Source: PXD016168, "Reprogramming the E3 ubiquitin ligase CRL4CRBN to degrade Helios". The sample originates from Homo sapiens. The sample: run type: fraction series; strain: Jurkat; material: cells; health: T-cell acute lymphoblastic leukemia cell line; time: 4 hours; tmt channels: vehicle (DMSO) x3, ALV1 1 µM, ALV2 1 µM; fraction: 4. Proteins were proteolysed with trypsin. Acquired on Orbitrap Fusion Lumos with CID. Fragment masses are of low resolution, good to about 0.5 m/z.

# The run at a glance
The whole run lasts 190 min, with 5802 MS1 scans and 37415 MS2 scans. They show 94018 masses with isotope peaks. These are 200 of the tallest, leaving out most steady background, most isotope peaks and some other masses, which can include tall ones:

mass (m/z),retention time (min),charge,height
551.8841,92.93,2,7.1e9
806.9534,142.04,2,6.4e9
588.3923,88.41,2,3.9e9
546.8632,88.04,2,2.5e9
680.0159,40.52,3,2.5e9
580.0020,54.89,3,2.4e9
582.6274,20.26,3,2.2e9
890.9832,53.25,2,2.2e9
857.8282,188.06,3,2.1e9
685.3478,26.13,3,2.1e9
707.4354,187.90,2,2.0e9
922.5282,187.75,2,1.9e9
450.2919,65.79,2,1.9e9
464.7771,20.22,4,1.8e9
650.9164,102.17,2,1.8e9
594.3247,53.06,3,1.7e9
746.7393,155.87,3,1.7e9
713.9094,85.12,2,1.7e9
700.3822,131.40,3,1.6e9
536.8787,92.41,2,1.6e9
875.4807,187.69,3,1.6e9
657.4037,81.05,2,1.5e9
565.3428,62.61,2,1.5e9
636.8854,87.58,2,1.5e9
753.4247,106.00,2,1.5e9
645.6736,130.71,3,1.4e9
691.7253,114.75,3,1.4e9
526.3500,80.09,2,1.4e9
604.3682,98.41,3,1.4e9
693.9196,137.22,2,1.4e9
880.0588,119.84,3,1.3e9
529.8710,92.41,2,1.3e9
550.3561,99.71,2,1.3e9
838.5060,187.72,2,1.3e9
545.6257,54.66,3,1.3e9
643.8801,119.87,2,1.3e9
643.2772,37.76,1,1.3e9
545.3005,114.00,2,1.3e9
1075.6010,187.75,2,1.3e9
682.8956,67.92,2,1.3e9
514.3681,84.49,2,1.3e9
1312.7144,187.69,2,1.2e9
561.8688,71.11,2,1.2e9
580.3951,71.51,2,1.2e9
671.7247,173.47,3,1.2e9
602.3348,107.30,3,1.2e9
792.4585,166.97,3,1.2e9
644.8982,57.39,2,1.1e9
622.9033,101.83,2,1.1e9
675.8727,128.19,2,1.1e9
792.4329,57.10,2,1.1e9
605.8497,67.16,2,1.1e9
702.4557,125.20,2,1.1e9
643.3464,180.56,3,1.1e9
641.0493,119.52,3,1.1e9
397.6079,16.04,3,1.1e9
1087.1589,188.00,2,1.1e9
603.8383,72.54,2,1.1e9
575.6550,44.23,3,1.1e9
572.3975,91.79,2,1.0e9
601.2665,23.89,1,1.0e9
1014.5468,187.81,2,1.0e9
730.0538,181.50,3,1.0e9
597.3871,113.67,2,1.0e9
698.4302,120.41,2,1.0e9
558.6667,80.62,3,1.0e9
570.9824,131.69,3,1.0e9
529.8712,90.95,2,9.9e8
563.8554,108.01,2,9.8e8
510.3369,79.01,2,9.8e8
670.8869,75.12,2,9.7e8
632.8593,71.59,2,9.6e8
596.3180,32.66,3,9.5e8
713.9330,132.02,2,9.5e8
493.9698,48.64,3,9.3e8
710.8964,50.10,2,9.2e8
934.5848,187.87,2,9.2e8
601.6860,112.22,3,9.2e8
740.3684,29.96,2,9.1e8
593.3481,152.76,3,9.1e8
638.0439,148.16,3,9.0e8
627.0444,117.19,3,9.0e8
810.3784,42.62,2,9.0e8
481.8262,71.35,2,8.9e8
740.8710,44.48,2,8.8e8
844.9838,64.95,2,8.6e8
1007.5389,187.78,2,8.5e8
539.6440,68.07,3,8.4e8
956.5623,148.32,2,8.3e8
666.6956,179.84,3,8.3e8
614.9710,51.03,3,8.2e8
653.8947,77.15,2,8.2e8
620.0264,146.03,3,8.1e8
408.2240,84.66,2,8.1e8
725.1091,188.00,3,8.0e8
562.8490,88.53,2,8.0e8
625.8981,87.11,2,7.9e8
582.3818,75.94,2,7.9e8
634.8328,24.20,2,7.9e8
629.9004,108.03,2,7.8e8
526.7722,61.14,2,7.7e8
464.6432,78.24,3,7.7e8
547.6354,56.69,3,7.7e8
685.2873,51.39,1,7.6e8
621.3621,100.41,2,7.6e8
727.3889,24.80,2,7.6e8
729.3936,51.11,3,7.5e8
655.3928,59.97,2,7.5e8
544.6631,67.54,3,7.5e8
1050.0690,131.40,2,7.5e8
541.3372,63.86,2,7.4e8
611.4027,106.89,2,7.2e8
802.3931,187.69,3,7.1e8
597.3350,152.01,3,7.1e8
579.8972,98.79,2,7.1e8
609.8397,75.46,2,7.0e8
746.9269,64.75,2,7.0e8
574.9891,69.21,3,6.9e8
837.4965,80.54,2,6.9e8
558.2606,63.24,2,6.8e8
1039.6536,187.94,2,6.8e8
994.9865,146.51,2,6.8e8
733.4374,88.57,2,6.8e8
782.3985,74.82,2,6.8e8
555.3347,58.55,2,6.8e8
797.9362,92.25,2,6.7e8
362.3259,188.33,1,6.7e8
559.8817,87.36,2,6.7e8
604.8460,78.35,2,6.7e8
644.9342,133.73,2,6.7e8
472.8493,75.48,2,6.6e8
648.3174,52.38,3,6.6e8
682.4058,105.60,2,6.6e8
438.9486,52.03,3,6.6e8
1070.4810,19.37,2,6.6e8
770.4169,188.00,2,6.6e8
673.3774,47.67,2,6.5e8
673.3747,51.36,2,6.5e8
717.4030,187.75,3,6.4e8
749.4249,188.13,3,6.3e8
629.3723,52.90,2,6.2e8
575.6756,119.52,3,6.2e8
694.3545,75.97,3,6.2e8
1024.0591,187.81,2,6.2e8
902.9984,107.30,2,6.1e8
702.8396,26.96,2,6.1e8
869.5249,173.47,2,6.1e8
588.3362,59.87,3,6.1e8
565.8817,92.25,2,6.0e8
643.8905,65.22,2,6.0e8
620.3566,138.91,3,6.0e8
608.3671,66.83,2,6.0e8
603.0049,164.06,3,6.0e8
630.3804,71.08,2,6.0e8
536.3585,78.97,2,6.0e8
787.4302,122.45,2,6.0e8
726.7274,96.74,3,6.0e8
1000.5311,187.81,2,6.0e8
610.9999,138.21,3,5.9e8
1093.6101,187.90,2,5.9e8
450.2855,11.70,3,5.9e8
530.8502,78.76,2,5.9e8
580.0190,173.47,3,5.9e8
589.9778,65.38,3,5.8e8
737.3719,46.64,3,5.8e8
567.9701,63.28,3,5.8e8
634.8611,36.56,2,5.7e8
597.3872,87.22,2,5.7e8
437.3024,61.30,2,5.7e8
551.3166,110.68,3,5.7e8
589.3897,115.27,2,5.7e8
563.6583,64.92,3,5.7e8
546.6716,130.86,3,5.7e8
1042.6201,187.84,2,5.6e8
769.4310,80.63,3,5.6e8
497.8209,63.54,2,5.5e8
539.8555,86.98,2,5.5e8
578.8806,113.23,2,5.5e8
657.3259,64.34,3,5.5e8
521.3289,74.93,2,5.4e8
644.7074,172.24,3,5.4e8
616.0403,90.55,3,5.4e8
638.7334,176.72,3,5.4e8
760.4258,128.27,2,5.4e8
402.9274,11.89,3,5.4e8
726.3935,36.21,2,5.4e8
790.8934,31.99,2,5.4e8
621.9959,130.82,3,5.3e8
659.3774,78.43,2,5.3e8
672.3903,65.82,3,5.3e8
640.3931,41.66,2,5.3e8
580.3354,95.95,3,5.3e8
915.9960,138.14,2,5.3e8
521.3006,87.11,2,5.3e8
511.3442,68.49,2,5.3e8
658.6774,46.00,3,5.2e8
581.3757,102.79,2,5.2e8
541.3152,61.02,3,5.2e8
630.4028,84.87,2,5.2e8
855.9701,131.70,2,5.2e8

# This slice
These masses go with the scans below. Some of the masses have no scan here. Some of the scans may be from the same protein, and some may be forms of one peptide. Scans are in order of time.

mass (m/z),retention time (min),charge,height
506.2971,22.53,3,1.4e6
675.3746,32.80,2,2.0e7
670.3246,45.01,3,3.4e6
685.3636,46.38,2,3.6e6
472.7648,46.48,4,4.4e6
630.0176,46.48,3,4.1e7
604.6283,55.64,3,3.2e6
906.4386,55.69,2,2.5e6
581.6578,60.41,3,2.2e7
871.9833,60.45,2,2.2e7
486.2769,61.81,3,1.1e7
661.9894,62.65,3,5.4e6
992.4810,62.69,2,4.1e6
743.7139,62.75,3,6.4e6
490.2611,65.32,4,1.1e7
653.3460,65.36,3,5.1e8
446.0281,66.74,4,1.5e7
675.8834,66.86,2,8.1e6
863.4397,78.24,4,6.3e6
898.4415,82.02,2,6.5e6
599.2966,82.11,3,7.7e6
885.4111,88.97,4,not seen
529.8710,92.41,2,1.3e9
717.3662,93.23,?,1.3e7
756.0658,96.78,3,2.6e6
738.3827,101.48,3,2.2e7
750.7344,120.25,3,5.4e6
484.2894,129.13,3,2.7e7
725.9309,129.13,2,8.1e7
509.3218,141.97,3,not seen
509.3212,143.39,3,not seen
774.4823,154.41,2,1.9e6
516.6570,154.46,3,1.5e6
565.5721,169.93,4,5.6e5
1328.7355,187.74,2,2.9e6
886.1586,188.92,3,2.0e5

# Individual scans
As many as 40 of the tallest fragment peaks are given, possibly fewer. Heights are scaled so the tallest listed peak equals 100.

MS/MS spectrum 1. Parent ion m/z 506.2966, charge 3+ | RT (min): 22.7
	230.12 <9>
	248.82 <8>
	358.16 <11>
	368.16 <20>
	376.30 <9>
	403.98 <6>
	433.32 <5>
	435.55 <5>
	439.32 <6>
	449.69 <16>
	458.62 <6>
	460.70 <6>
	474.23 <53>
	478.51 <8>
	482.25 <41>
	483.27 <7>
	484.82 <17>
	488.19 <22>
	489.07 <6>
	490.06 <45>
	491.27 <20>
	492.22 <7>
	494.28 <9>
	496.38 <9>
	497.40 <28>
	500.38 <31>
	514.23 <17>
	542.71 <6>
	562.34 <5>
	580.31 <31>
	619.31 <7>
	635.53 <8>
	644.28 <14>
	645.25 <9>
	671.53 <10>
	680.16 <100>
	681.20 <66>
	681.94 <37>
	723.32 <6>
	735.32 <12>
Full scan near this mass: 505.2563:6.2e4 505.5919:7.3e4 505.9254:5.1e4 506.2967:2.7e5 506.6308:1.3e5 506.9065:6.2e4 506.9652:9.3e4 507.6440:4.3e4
ID: unassigned

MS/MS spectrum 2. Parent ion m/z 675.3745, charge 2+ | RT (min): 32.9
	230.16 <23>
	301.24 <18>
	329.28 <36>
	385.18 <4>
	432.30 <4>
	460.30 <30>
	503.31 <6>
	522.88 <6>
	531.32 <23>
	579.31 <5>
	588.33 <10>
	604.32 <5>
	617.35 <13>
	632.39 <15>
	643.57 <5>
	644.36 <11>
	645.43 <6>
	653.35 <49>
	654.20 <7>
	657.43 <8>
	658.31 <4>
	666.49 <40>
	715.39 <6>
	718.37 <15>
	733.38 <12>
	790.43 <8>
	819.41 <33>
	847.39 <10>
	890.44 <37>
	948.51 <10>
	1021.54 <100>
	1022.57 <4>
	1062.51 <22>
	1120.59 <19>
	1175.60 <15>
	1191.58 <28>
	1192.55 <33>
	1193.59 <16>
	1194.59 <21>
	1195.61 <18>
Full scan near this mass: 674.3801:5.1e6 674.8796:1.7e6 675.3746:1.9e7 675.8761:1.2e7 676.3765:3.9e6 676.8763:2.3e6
ID: (+229.16)-VMATTGGTNLR (0.99)
Annotation:
* 301.24 = a1+
* 329.28 = b1+
* 385.18 = y3-NH3+
* 432.30 = a2+
* 460.30 = b2+
* 531.32 = b3+
* 604.32 = a4+
* 617.35 = y6+
* 632.39 = b4+
* 666.49 = p-H2O++
* 715.39 = b5-H2O+
* 718.37 = y7+
* 733.38 = b5+
* 790.43 = b6+
* 819.41 = y8+
* 847.39 = b7+
* 890.44 = y9+
* 948.51 = b8+
* 1021.54 = y10+
* 1022.57 = y10+ iso1
* 1062.51 = b9+
* 1175.60 = b10+

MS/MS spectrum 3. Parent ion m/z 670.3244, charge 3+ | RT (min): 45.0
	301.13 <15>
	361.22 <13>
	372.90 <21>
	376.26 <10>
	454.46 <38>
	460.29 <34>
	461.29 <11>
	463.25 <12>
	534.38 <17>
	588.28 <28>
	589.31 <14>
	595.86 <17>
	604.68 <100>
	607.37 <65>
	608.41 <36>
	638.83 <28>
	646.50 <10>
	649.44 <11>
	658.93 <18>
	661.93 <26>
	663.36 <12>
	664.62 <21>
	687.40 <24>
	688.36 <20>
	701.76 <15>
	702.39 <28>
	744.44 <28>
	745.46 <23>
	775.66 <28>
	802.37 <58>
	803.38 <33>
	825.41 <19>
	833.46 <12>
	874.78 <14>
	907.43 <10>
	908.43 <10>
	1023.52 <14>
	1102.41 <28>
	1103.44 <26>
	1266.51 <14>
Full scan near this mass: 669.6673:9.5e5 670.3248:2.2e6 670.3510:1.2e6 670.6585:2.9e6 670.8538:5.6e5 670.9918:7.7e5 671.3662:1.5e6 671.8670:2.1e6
ID: (+229.16)-DNEVDGQDYHFVVSR (0.99)
Annotation:
* 361.22 = y3+
* 372.90 = y6++
* 454.46 = y7++
* 460.29 = y4+
* 461.29 = y4+ iso1
* 588.28 = b3+
* 604.68 = y10++
* 607.37 = y5+
* 661.93 = y11++
* 664.62 = p-H2O+++
* 687.40 = b4+
* 701.76 = b10++
* 744.44 = y6+
* 775.66 = b11++ or y13++
* 802.37 = b5+
* 803.38 = b5+ iso1
* 874.78 = b13++
* 907.43 = y7+
* 1102.41 = b8+

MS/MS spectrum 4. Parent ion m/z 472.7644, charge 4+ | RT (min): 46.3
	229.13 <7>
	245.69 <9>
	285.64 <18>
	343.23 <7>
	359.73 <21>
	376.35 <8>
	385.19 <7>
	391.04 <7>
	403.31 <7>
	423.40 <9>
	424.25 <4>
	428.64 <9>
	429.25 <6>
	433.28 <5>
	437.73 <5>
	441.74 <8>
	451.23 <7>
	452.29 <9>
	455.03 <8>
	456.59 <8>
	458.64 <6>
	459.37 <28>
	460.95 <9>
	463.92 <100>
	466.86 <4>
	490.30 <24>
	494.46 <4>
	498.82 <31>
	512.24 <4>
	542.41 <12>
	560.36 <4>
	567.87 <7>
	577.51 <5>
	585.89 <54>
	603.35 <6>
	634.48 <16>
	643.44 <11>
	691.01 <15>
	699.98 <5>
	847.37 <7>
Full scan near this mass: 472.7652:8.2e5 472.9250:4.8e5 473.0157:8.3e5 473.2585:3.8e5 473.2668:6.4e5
ID: (+229.16)-IM(+15.99)LDSSNLQHQK(+229.16) (0.99)
Annotation:
* 245.69 = b2++
* 343.23 = b1+
* 359.73 = b4++
* 376.35 = y1+
* 437.73 = b6-H2O++
* 441.74 = y5++
* 490.30 = b2+
* 498.82 = y6++
* 542.41 = y7++
* 560.36 = b8++
* 585.89 = y8++
* 603.35 = b3+
* 634.48 = y9-H2O++
* 643.44 = y9++
* 691.01 = y10-H2O++
* 699.98 = y10++

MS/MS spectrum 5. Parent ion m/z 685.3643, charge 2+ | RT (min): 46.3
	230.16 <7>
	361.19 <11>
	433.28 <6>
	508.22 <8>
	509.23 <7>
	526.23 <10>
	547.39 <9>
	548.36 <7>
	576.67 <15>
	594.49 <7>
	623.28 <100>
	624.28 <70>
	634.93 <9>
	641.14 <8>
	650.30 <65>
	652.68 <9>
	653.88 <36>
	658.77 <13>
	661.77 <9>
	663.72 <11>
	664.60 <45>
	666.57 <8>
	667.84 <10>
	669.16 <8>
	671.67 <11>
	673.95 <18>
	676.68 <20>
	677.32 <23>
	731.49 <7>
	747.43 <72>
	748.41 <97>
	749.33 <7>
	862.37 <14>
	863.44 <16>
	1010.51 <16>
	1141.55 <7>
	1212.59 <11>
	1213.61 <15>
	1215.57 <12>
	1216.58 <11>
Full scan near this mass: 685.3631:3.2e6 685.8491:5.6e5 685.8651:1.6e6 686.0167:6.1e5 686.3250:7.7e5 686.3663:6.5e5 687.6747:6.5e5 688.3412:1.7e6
ID: (+229.16)-MFN(+0.98)AENGK(+229.16) (0.95)
Annotation:
* 361.19 = b1+
* 433.28 = y2+
* 508.22 = b2+
* 547.39 = y3+
* 623.28 = b3+
* 676.68 = p-H2O++
* 677.32 = b4-NH3+
* 747.43 = y5+
* 862.37 = y6+

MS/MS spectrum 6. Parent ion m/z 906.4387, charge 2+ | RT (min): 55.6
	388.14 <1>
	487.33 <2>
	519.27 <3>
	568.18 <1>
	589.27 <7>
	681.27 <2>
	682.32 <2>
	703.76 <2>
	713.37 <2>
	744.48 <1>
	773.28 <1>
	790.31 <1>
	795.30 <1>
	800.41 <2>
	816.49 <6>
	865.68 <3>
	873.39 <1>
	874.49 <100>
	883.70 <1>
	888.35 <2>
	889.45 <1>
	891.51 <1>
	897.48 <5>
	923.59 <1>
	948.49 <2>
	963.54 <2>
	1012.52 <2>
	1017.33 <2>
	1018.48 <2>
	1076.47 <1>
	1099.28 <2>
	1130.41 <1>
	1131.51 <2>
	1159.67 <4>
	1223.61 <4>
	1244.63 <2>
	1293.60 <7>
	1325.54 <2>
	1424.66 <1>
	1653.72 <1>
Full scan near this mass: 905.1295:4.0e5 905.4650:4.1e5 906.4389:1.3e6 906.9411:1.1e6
ID: (+229.16)-DEDM(+15.99)LYSPELAQR (0.90)
Annotation:
* 487.33 = y4+
* 589.27 = b3+
* 713.37 = y6+
* 800.41 = y7+
* 897.48 = p-H2O++
* 1223.61 = y10+
* 1325.54 = b9+

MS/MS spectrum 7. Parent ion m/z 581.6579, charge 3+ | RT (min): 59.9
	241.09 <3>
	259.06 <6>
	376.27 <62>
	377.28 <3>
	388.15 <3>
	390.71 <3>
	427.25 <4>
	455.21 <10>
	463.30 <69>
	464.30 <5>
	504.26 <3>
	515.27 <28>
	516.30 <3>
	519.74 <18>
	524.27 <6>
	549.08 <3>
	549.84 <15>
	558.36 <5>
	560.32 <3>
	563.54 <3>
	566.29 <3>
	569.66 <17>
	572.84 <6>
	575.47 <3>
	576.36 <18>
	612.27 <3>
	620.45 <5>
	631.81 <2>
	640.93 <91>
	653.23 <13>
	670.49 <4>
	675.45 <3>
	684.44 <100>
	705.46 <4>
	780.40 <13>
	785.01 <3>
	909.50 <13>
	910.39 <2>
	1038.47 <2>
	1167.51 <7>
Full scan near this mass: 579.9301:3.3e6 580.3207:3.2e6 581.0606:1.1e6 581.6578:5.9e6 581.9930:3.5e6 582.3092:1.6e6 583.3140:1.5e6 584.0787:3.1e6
ID: (+229.16)-GVEPPAEEELSK(+229.16) (0.99)
Annotation:
* 376.27 = y1+
* 377.28 = y1+ iso1
* 390.71 = b6++
* 455.21 = b7++
* 463.30 = y2+
* 464.30 = y2+ iso1
* 515.27 = b3+
* 516.30 = b3+ iso1
* 519.74 = b8++
* 558.36 = y3-H2O+
* 566.29 = y8++
* 576.36 = y3+
* 612.27 = b4+
* 631.81 = b10-H2O++
* 640.93 = b10++
* 670.49 = y10-H2O++
* 675.45 = b11-H2O++
* 684.44 = b11++
* 705.46 = y4+
* 780.40 = b6+
* 909.50 = b7+
* 910.39 = b7+ iso1
* 1038.47 = b8+
* 1167.51 = b9+

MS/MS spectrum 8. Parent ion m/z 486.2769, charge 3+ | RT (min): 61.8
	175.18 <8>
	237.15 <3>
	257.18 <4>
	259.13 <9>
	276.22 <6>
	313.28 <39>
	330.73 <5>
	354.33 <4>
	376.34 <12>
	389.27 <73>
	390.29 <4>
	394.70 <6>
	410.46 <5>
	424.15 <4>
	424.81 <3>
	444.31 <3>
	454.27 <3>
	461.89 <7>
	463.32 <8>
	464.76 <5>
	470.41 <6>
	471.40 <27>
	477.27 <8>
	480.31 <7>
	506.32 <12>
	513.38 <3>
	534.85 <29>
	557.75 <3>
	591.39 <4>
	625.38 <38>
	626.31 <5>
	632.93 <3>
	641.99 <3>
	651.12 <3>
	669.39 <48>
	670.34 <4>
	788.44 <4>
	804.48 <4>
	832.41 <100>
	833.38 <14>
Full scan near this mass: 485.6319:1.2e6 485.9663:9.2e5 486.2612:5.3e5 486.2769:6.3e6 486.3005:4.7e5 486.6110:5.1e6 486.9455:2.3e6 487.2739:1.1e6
ID: (+229.16)-IYYYHVITR (0.99)
Annotation:
* 175.18 = y1+
* 259.13 = y2-NH3+
* 276.22 = y2+
* 313.28 = y5++
* 389.27 = y3+
* 390.29 = y3+ iso1
* 394.70 = y6++
* 471.40 = y4-NH3+
* 506.32 = b2+
* 534.85 = b6++
* 557.75 = y8++
* 591.39 = b7++
* 625.38 = y5+
* 626.31 = y5+ iso1
* 641.99 = b8++
* 669.39 = b3+
* 670.34 = b3+ iso1
* 788.44 = y6+
* 832.41 = b4+
* 833.38 = b4+ iso1

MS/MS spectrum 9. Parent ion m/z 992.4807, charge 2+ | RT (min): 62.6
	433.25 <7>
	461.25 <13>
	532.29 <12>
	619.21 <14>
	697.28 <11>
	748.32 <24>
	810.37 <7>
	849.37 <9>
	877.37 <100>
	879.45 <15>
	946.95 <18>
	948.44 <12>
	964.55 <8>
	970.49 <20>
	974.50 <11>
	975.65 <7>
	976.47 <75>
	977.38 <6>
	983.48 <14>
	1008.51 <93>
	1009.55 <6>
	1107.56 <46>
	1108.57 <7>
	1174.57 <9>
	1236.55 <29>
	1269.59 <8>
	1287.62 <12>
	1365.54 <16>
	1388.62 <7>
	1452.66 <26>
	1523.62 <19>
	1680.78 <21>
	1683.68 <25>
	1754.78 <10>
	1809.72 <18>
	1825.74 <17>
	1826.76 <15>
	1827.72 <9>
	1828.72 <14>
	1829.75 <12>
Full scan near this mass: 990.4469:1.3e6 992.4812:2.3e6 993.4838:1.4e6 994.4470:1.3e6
ID: (+229.16)-AC(+57.02)ASEEVPTLTYEER (0.99)
Annotation:
* 461.25 = b2+
* 532.29 = b3+
* 619.21 = b4+
* 697.28 = y5+
* 748.32 = b5+
* 810.37 = y6+
* 849.37 = a6+
* 877.37 = b6+
* 948.44 = a7+
* 976.47 = b7+
* 977.38 = b7+ iso1
* 983.48 = p-H2O++
* 1008.51 = y8+
* 1009.55 = y8+ iso1
* 1107.56 = y9+
* 1108.57 = y9+ iso1
* 1174.57 = b9+
* 1236.55 = y10+
* 1269.59 = b10-H2O+
* 1287.62 = b10+
* 1365.54 = y11+
* 1388.62 = b11+
* 1452.66 = y12+
* 1523.62 = y13+
* 1680.78 = b13+
* 1683.68 = y14+
* 1809.72 = b14+

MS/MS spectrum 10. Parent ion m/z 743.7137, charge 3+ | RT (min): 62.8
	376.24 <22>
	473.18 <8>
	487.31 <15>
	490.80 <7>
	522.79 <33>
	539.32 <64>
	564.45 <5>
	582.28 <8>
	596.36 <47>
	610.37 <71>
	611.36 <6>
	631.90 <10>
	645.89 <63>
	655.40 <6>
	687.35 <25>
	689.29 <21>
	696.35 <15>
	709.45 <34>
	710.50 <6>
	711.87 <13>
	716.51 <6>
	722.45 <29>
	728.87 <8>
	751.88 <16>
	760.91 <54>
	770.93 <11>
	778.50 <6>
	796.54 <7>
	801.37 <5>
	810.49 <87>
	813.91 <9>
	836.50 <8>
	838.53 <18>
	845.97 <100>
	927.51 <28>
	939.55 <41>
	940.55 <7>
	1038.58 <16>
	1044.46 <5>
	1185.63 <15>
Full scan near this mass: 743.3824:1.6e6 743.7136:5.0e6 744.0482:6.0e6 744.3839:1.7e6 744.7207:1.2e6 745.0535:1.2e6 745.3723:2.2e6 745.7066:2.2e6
ID: (+229.16)-QSEDM(+15.99)HAFVTEVAYK(+229.16) (0.99)
Annotation:
* 376.24 = y1+
* 487.31 = b6++
* 522.79 = b7++
* 539.32 = y2+
* 596.36 = b8++
* 610.37 = y3+
* 611.36 = y3+ iso1
* 645.89 = b9++
* 687.35 = b10-H2O++
* 689.29 = b4+
* 696.35 = b10++
* 709.45 = y4+
* 710.50 = y4+ iso1
* 751.88 = b11-H2O++
* 760.91 = b11++
* 770.93 = y11++
* 801.37 = b12-H2O++
* 810.49 = b12++
* 838.53 = y5+
* 845.97 = b13++
* 927.51 = b14++ or y14-H2O++
* 939.55 = y6+
* 940.55 = y6+ iso1
* 1038.58 = y7+
* 1044.46 = b7+
* 1185.63 = y8+

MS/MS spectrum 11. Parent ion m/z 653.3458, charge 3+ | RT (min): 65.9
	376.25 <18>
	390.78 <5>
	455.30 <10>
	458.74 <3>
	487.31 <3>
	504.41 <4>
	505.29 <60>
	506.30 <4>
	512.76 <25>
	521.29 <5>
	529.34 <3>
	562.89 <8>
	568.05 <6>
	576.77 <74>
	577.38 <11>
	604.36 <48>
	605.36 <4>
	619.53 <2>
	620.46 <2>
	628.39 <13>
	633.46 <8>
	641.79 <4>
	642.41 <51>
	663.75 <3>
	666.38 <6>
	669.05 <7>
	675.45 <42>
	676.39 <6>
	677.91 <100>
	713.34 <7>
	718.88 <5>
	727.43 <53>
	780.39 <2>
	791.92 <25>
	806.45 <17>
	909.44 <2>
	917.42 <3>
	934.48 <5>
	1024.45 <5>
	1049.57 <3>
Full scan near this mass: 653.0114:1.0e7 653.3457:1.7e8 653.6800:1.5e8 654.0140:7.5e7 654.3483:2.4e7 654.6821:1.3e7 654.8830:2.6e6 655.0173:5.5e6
ID: (+229.16)-WLHNEDQMAVEK(+229.16) (0.99)
Annotation:
* 376.25 = y1+
* 390.78 = b4++
* 455.30 = b5++
* 458.74 = y6-H2O++
* 487.31 = y2-H2O+
* 505.29 = y2+
* 506.30 = y2+ iso1
* 512.76 = b6++
* 529.34 = b2+
* 576.77 = b7++
* 604.36 = y3+
* 605.36 = y3+ iso1
* 633.46 = b8-H2O++
* 642.41 = b8++
* 666.38 = b3+
* 675.45 = y4+
* 676.39 = y4+ iso1
* 677.91 = b9++
* 727.43 = b10++
* 780.39 = b4+
* 791.92 = b11++
* 806.45 = y5+
* 909.44 = b5+
* 934.48 = y6+
* 1024.45 = b6+
* 1049.57 = y7+

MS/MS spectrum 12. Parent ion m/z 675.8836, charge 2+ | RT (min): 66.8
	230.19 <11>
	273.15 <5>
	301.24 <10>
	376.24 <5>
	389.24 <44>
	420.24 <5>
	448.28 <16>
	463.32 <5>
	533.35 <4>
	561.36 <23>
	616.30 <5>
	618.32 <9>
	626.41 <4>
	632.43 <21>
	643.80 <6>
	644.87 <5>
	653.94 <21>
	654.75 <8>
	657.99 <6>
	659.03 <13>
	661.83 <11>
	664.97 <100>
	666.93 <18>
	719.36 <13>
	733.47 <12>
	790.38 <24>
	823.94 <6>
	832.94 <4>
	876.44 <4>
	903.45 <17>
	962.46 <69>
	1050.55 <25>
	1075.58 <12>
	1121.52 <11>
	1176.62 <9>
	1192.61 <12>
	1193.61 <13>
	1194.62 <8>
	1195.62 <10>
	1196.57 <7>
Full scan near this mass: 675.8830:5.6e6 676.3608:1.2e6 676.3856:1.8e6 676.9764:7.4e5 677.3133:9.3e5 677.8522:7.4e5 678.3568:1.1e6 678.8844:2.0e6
ID: (+229.16)-AFLATGGDITR (0.99)
Annotation:
* 273.15 = a1+
* 301.24 = b1+
* 389.24 = y3+
* 420.24 = a2+
* 448.28 = b2+
* 533.35 = a3+
* 561.36 = b3+ or y5+
* 618.32 = y6+
* 632.43 = b4+
* 666.93 = p-H2O++
* 719.36 = y7+
* 733.47 = b5+
* 790.38 = y8+
* 903.45 = y9+
* 962.46 = b8+
* 1050.55 = y10+
* 1075.58 = b9+
* 1176.62 = b10+

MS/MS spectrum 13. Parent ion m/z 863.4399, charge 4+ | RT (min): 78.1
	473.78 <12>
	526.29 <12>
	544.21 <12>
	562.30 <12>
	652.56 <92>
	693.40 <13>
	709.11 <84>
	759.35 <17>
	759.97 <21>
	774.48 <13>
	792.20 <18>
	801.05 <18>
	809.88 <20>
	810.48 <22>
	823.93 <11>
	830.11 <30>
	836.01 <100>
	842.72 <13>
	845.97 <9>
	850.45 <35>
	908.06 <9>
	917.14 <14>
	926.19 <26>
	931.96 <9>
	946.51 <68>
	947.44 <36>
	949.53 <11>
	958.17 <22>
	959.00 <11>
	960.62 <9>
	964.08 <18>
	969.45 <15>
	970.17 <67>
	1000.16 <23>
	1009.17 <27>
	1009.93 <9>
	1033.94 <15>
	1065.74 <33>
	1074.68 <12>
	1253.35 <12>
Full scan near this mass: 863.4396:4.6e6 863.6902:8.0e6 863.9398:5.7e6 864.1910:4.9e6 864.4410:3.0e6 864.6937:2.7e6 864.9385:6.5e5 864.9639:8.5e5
ID: NTNTINNGTQQQAQSMTTTIK(+229.16)PGDDWK(+229.16) (0.90)
Annotation:
* 473.78 = y6++
* 526.29 = b5-H2O+
* 544.21 = b5+
* 562.30 = y2+
* 652.56 = y7++
* 693.40 = b13++
* 709.11 = y8++
* 774.48 = y4-H2O+
* 792.20 = y4+ or b15-H2O++
* 801.05 = b15++
* 908.06 = b17-H2O++
* 917.14 = b17++
* 931.96 = y21+++
* 946.51 = y6+
* 947.44 = y6+ iso1
* 960.62 = y13-H2O++
* 969.45 = y13++
* 1009.17 = b19-H2O++
* 1033.94 = y14++
* 1065.74 = b20-H2O++
* 1074.68 = b20++
* 1253.35 = b21++

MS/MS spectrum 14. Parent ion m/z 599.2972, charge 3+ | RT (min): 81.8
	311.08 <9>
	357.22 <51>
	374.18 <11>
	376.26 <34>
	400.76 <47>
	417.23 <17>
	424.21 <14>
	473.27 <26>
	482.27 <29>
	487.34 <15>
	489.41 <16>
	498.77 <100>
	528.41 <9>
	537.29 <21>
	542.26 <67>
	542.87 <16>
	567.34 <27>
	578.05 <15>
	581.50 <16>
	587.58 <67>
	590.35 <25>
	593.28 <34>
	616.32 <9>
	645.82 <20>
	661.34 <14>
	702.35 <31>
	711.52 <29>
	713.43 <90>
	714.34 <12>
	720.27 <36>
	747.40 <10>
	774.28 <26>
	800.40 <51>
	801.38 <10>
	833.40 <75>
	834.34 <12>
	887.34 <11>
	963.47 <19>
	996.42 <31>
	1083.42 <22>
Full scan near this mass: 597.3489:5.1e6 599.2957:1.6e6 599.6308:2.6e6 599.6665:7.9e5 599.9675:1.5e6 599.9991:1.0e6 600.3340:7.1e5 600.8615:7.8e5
Relative to scan 6, the neutral mass is about 15.99 Da lighter. The peaks in common include scan 6's y4+, y6+ and y7+.
ID: (+229.16)-DEDMLYSPELAQR (0.99)
Annotation:
* 357.22 = y6++
* 374.18 = y3+
* 400.76 = y7++
* 473.27 = y8-H2O++
* 482.27 = y8++
* 487.34 = y4+
* 498.77 = b6++
* 542.26 = b7++
* 593.28 = p-H2O+++
* 616.32 = y5+
* 713.43 = y6+
* 714.34 = y6+ iso1
* 720.27 = b4+
* 747.40 = b11++
* 800.40 = y7+
* 801.38 = y7+ iso1
* 833.40 = b5+
* 834.34 = b5+ iso1
* 963.47 = y8+
* 996.42 = b6+
* 1083.42 = b7+

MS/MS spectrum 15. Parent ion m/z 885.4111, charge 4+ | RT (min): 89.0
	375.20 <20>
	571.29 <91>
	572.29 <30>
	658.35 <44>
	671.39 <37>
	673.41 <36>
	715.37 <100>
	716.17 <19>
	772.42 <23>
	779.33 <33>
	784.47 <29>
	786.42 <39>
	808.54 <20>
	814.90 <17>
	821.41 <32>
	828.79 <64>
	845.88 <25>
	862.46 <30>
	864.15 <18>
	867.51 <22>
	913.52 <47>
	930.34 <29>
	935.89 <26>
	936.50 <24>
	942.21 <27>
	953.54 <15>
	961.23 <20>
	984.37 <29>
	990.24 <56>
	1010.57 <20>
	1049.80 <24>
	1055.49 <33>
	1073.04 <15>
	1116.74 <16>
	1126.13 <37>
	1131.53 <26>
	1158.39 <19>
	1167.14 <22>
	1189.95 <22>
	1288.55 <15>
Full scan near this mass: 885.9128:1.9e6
ID: (+229.16)-GGVEVLESC(+57.02)QGSSNGAQDQEASEQFGSPVAER (0.90)
Annotation:
* 375.20 = y3+
* 571.29 = y5+
* 658.35 = y6+
* 671.39 = b5+
* 673.41 = b11++
* 715.37 = y7+
* 716.17 = y7+ iso1
* 784.47 = b6+
* 845.88 = b15++
* 862.46 = y8+
* 913.52 = b7+
* 936.50 = b17-H2O++
* 953.54 = y18++
* 1010.57 = y19++
* 1126.13 = y22++
* 1131.53 = b20++
* 1167.14 = b21++
* 1189.95 = y23++
* 1288.55 = b10+

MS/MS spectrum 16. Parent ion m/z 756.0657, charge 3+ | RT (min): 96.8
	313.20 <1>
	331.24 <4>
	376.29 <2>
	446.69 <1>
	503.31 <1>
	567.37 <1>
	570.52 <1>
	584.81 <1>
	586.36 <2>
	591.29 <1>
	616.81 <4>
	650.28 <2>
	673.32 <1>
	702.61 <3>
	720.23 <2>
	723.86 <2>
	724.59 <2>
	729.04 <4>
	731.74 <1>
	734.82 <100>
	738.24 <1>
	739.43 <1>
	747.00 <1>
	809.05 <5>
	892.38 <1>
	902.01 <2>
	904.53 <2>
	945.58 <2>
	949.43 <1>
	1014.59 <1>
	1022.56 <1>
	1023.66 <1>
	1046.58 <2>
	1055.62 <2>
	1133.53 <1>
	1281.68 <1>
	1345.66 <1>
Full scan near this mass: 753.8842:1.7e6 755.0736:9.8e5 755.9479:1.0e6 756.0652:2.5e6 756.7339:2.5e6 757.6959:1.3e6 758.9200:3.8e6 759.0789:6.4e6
ID: (+229.16)-M(+15.99)SADNQLQVIFITNDRR (0.90)
Annotation:
* 331.24 = y2+
* 616.81 = b9++
* 809.05 = y13++
* 945.58 = y16++

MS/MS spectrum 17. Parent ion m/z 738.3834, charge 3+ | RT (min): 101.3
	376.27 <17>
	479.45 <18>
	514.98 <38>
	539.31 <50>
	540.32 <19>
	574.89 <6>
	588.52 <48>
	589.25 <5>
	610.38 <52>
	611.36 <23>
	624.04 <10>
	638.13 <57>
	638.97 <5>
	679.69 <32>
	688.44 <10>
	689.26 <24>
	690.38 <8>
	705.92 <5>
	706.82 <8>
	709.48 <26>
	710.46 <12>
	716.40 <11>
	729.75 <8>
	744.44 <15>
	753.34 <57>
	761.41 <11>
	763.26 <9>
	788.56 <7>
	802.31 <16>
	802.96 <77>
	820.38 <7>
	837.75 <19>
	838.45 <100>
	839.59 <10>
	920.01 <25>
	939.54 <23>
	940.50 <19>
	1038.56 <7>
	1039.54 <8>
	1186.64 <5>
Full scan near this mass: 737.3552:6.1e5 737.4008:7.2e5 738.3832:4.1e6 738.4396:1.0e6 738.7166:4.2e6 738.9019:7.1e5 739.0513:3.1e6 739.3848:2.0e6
Relative to scan 10, this peptide measures about 15.99 Da lighter. The peaks in common include that scan's b4+, y1+, y2+, y3+, y4+, y5+, y6+ and y7+. Moved by the same mass, divided by the ion's charge: scan 10's b6++ to 479.45, b7++ to 514.98, b8++ to 588.52, b9++ to 638.13, b11++ to 753.34.
ID: (+229.16)-QSEDMHAFVTEVAYK(+229.16) (0.99)
Annotation:
* 376.27 = y1+
* 479.45 = b6++
* 514.98 = b7++
* 539.31 = y2+
* 540.32 = y2+ iso1
* 588.52 = b8++
* 610.38 = y3+
* 611.36 = y3+ iso1
* 638.13 = b9++
* 688.44 = b10++ or y10-H2O++
* 689.26 = b4+
* 690.38 = b4+ iso1
* 709.48 = y4+
* 710.46 = y4+ iso1
* 753.34 = b11++
* 763.26 = y11++
* 802.31 = b5-H2O+ or b12++
* 837.75 = b13++
* 838.45 = y5+
* 839.59 = y5+ iso1
* 939.54 = y6+
* 1038.56 = y7+

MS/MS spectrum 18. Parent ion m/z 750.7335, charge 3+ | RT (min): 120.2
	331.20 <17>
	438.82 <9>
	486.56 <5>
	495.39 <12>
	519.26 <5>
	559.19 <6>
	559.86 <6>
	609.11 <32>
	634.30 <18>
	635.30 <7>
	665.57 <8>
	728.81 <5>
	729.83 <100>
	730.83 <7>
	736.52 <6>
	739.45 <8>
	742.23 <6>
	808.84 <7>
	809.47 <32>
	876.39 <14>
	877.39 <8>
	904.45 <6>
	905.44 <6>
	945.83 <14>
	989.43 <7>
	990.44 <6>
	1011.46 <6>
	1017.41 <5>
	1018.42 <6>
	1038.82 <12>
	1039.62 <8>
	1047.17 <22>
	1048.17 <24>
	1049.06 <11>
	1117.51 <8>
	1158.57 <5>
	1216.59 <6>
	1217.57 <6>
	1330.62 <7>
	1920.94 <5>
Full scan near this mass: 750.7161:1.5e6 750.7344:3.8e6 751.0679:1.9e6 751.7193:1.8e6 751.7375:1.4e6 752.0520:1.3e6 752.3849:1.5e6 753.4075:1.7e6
Relative to scan 16, the neutral mass is about 16.00 Da lighter. Shared peaks include scan 16's y2+, y13++ and y16++. Moved by the same mass, divided by the ion's charge: that scan's b9++ to 609.11.
ID: (+229.16)-MSADNQLQVIFITNDRR (0.99)
Annotation:
* 331.20 = y2+
* 438.82 = b6++
* 495.39 = b7++
* 519.26 = b3+
* 559.19 = b8++
* 609.11 = b9++
* 634.30 = b4+
* 635.30 = b4+ iso1
* 665.57 = b10++
* 729.83 = b11-H2O++
* 808.84 = y13++
* 876.39 = b6+
* 877.39 = b6+ iso1
* 904.45 = y7-NH3+
* 945.83 = y16++
* 989.43 = b7+
* 1038.82 = b16++
* 1117.51 = b8+
* 1216.59 = b9+

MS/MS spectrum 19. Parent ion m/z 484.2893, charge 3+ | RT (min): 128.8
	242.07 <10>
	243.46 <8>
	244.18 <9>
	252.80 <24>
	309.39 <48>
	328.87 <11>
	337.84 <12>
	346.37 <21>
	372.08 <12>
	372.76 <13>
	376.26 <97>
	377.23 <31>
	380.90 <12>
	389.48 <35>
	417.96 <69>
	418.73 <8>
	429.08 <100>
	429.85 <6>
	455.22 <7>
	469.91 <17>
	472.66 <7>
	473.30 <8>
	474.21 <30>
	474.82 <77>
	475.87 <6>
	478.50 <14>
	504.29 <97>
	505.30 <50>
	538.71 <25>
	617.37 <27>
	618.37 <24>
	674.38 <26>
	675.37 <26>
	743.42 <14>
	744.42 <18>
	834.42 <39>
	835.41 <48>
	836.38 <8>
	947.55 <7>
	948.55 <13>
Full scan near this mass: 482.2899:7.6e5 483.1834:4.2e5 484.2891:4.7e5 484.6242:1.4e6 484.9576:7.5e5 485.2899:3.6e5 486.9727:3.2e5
ID: (+229.16)-MISLC(+57.02)LQK(+229.16) (0.99)
Annotation:
* 252.80 = y2++
* 309.39 = y3++
* 328.87 = b4-H2O++
* 337.84 = b4++
* 376.26 = y1+
* 377.23 = y1+ iso1
* 389.48 = y4++
* 417.96 = b5++
* 474.21 = b2+ or b6++
* 478.50 = p-H2O+++
* 504.29 = y2+
* 538.71 = b7++
* 617.37 = y3+
* 674.38 = b4+
* 834.42 = b5+
* 947.55 = b6+

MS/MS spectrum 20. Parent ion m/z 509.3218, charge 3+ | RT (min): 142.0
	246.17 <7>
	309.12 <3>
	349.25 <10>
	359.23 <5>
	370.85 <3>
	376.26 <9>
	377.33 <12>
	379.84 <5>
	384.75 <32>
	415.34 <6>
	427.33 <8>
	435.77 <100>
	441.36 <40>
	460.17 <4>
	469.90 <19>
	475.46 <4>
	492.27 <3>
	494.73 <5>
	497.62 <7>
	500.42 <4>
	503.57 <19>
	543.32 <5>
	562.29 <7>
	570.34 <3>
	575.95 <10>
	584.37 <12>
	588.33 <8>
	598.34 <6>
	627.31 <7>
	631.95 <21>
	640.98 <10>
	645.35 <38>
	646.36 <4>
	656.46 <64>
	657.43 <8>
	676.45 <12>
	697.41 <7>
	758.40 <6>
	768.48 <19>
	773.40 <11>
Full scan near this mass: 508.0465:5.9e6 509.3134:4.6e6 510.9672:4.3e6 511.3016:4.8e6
ID: (+229.16)-TIVLPPNWK(+229.16) (0.99)
Annotation:
* 359.23 = y1-NH3+
* 376.26 = y1+
* 377.33 = b5++
* 435.77 = y5++
* 492.27 = y6++
* 503.57 = p-H2O+++
* 543.32 = b3+
* 562.29 = y2+
* 575.95 = b8++
* 598.34 = y8++
* 656.46 = b4+
* 657.43 = b4+ iso1
* 676.45 = y3+
* 773.40 = y4+

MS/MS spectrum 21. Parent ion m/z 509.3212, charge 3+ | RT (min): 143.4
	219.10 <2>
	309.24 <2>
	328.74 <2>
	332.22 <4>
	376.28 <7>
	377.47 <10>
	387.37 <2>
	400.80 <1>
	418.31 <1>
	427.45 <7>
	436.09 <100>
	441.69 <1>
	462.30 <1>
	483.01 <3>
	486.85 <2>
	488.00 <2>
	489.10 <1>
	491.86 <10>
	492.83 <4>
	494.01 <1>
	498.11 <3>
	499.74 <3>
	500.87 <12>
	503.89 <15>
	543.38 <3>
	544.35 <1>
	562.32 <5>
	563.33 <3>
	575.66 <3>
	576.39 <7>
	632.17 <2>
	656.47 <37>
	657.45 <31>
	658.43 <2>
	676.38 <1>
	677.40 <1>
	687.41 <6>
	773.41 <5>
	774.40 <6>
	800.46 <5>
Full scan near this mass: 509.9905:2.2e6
The same precursor as scan 20. The peaks in common include that scan's b3+, b4+, b5++, y1+, y2+, y4+ and y5++.
ID: (+229.16)-TIVLPPNWK(+229.16) (0.99)
Annotation:
* 376.28 = y1+
* 377.47 = b5++
* 387.37 = y4++
* 436.09 = y5++
* 483.01 = b7++
* 543.38 = b3+
* 562.32 = y2+
* 656.47 = b4+
* 773.41 = y4+

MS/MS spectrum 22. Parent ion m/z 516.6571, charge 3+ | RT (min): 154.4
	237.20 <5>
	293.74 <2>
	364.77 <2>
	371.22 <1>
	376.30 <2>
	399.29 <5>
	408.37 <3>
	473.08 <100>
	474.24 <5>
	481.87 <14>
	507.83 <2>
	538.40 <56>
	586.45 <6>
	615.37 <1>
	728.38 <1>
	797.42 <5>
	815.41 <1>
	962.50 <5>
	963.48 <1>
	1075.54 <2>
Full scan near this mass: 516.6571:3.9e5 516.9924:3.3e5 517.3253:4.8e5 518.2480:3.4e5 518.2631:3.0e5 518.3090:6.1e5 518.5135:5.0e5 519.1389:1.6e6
ID: (+229.16)-SQAVLSFLPK(+229.16) (0.99)
Annotation:
* 237.20 = y2++
* 376.30 = y1+
* 399.29 = b6-H2O++
* 408.37 = b6++
* 473.08 = y2+
* 474.24 = y2+ iso1
* 481.87 = b7++
* 538.40 = b8++
* 586.45 = y3+
* 615.37 = b4+
* 728.38 = b5+
* 797.42 = b6-H2O+
* 815.41 = b6+
* 962.50 = b7+
* 963.48 = b7+ iso1
* 1075.54 = b8+

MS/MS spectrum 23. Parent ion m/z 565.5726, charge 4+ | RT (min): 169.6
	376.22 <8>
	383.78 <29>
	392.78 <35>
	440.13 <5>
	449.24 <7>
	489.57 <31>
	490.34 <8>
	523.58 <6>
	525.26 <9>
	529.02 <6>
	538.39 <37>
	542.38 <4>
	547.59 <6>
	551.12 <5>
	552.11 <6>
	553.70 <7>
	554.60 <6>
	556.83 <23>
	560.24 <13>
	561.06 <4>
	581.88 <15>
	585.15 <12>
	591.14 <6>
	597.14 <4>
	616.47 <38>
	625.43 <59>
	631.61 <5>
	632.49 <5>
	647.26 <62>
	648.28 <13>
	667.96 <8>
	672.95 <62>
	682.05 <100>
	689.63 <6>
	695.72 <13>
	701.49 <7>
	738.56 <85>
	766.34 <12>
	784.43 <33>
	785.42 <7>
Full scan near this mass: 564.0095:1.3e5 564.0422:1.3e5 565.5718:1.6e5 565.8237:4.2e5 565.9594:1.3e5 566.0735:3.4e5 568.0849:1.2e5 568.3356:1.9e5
ID: (+229.16)-K(+229.16)FEDALSLIHSAWQR (0.99)
Annotation:
* 392.78 = y6++
* 449.24 = y7++
* 525.26 = b5++
* 538.39 = b10+++
* 560.24 = y4+
* 561.06 = y4+ iso1
* 581.88 = b6++
* 616.47 = b7-H2O++
* 625.43 = b7++
* 647.26 = y5+
* 648.28 = y5+ iso1
* 682.05 = b8++
* 695.72 = b14+++
* 738.56 = b9++
* 766.34 = y6-H2O+
* 784.43 = y6+
* 785.42 = y6+ iso1

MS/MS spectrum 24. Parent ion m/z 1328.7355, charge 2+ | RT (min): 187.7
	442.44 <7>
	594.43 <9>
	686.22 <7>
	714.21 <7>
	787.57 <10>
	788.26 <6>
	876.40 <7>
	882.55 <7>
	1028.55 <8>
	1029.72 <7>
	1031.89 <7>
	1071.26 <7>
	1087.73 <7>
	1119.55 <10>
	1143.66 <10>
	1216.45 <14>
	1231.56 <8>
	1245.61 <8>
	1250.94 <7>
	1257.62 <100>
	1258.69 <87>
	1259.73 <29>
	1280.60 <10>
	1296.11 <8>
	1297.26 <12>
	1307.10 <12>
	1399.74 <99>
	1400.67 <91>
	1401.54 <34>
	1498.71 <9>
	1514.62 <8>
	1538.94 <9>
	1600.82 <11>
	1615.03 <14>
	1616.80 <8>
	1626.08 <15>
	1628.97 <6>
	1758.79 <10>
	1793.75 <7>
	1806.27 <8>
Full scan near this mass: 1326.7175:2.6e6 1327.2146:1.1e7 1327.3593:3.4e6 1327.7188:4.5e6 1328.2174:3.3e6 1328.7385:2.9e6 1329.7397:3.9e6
ID: (+229.16)-VLMLTLQNDPPSLETGVQDK(+229.16) (0.90)
Annotation:
* 442.44 = b2+
* 686.22 = b4+
* 787.57 = b5+
* 876.40 = y6+
* 882.55 = b6-H2O+
* 1028.55 = b7+
* 1257.62 = b9+
* 1258.69 = b9+ iso1
* 1399.74 = y11+
* 1400.67 = y11+ iso1
* 1514.62 = y12+
* 1538.94 = b12+
* 1628.97 = y13+

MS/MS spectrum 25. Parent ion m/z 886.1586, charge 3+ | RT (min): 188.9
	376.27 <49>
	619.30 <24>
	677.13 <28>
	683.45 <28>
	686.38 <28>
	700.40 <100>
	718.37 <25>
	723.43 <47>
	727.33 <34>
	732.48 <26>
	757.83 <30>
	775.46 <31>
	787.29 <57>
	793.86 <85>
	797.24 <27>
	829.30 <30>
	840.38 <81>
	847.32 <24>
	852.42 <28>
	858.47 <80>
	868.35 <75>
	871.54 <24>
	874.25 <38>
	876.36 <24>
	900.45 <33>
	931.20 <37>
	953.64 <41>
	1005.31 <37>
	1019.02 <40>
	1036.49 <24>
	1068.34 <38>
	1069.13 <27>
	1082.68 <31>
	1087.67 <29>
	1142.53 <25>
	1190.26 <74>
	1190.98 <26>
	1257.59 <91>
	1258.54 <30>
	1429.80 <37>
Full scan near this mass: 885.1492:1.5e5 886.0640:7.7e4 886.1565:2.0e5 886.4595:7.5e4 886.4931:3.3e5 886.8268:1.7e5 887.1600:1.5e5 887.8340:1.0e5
The same neutral mass as scan 24, at another charge. Recurring here: scan 24's b4+, b5+, b9+ and y6+.
ID: (+229.16)-VLMLTLQNDPPSLETGVQDK(+229.16) (0.99)
Annotation:
* 376.27 = y1+
* 619.30 = y3+
* 686.38 = b4+
* 700.40 = y11++
* 718.37 = y4+
* 757.83 = y12++
* 775.46 = y5+
* 787.29 = b5+
* 876.36 = y6+
* 900.45 = b6+
* 1005.31 = y7+
* 1142.53 = b8+
* 1257.59 = b9+
* 1258.54 = b9+ iso1

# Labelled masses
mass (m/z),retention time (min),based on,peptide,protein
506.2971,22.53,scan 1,unlabelled,-
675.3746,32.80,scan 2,(+229.16)-VMATTGGTNLR,DDX6
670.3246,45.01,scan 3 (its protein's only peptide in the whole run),(+229.16)-DNEVDGQDYHFVVSR,DLG3 (rests on one peptide)
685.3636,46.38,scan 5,(+229.16)-MFN(+0.98)AENGK(+229.16),TALDO1
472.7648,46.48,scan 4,(+229.16)-IM(+15.99)LDSSNLQHQK(+229.16),DIS3
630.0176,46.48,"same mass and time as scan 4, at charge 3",(+229.16)-IM(+15.99)LDSSNLQHQK(+229.16),DIS3
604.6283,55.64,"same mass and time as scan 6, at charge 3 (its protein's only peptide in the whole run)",(+229.16)-DEDM(+15.99)LYSPELAQR,WBP11 (rests on one peptide)
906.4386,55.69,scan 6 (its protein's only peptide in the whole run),(+229.16)-DEDM(+15.99)LYSPELAQR,WBP11 (rests on one peptide)
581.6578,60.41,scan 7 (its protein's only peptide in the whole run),(+229.16)-GVEPPAEEELSK(+229.16),PARVG (rests on one peptide)
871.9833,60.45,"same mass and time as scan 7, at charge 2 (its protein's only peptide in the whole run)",(+229.16)-GVEPPAEEELSK(+229.16),PARVG (rests on one peptide)
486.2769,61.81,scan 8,(+229.16)-IYYYHVITR,SETD2
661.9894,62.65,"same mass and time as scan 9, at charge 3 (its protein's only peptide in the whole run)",(+229.16)-AC(+57.02)ASEEVPTLTYEER,LZTR1 (rests on one peptide)
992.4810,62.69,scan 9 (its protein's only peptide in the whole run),(+229.16)-AC(+57.02)ASEEVPTLTYEER,LZTR1 (rests on one peptide)
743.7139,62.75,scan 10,(+229.16)-QSEDM(+15.99)HAFVTEVAYK(+229.16),GNPAT
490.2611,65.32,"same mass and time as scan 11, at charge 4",(+229.16)-WLHNEDQMAVEK(+229.16),TALDO1
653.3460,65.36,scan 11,(+229.16)-WLHNEDQMAVEK(+229.16),TALDO1
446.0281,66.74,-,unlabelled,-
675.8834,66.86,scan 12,(+229.16)-AFLATGGDITR,OXSR1
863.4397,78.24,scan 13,NTNTINNGTQQQAQSMTTTIK(+229.16)PGDDWK(+229.16),DDX6
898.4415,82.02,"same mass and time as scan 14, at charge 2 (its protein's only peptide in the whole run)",(+229.16)-DEDMLYSPELAQR,WBP11 (rests on one peptide)
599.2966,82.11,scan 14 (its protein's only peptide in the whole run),(+229.16)-DEDMLYSPELAQR,WBP11 (rests on one peptide)
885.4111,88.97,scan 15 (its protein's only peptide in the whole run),(+229.16)-GGVEVLESC(+57.02)QGSSNGAQDQEASEQFGSPVAER,METTL16 (rests on one peptide)
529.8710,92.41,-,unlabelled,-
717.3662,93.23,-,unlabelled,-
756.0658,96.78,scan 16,(+229.16)-M(+15.99)SADNQLQVIFITNDRR,DIS3
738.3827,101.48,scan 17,(+229.16)-QSEDMHAFVTEVAYK(+229.16),GNPAT
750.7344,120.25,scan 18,(+229.16)-MSADNQLQVIFITNDRR,DIS3
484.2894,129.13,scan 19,(+229.16)-MISLC(+57.02)LQK(+229.16),OXSR1
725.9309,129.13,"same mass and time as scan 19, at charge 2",(+229.16)-MISLC(+57.02)LQK(+229.16),OXSR1
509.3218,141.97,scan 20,(+229.16)-TIVLPPNWK(+229.16),SETD2
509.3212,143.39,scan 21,(+229.16)-TIVLPPNWK(+229.16),SETD2
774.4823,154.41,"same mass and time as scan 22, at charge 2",(+229.16)-SQAVLSFLPK(+229.16),DIS3
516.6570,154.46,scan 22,(+229.16)-SQAVLSFLPK(+229.16),DIS3
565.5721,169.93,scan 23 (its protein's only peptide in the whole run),(+229.16)-K(+229.16)FEDALSLIHSAWQR,PLEKHM2 (rests on one peptide)
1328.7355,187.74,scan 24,(+229.16)-VLMLTLQNDPPSLETGVQDK(+229.16),OXSR1
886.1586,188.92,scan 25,(+229.16)-VLMLTLQNDPPSLETGVQDK(+229.16),OXSR1

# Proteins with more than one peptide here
- Scans 2 and 13: 2 peptides of Probable ATP-dependent RNA helicase DDX6 (DDX6, P26196). These scans cover residues 47-73 and 196-206 of its 483 residues.
- Scans 4, 16, 18 and 22: 3 peptides of Exosome complex exonuclease RRP44 (DIS3, Q9Y2L1). These scans cover residues 163-179, 445-454 and 911-922 of its 958 residues.
- Scans 5 and 11: 2 peptides of Transaldolase (TALDO1, P37837). These scans cover residues 296-307 and 330-337 of its 337 residues.
- Scans 8, 20 and 21: 2 peptides of Histone-lysine N-methyltransferase SETD2 (SETD2, Q9BYW2). These scans cover residues 2388-2396 and 2405-2413 of its 2564 residues.
- Scans 12, 19, 24 and 25: 3 peptides of Serine/threonine-protein kinase OSR1 (OXSR1, O95747). These scans cover residues 169-179, 235-254 and 267-274 of its 527 residues.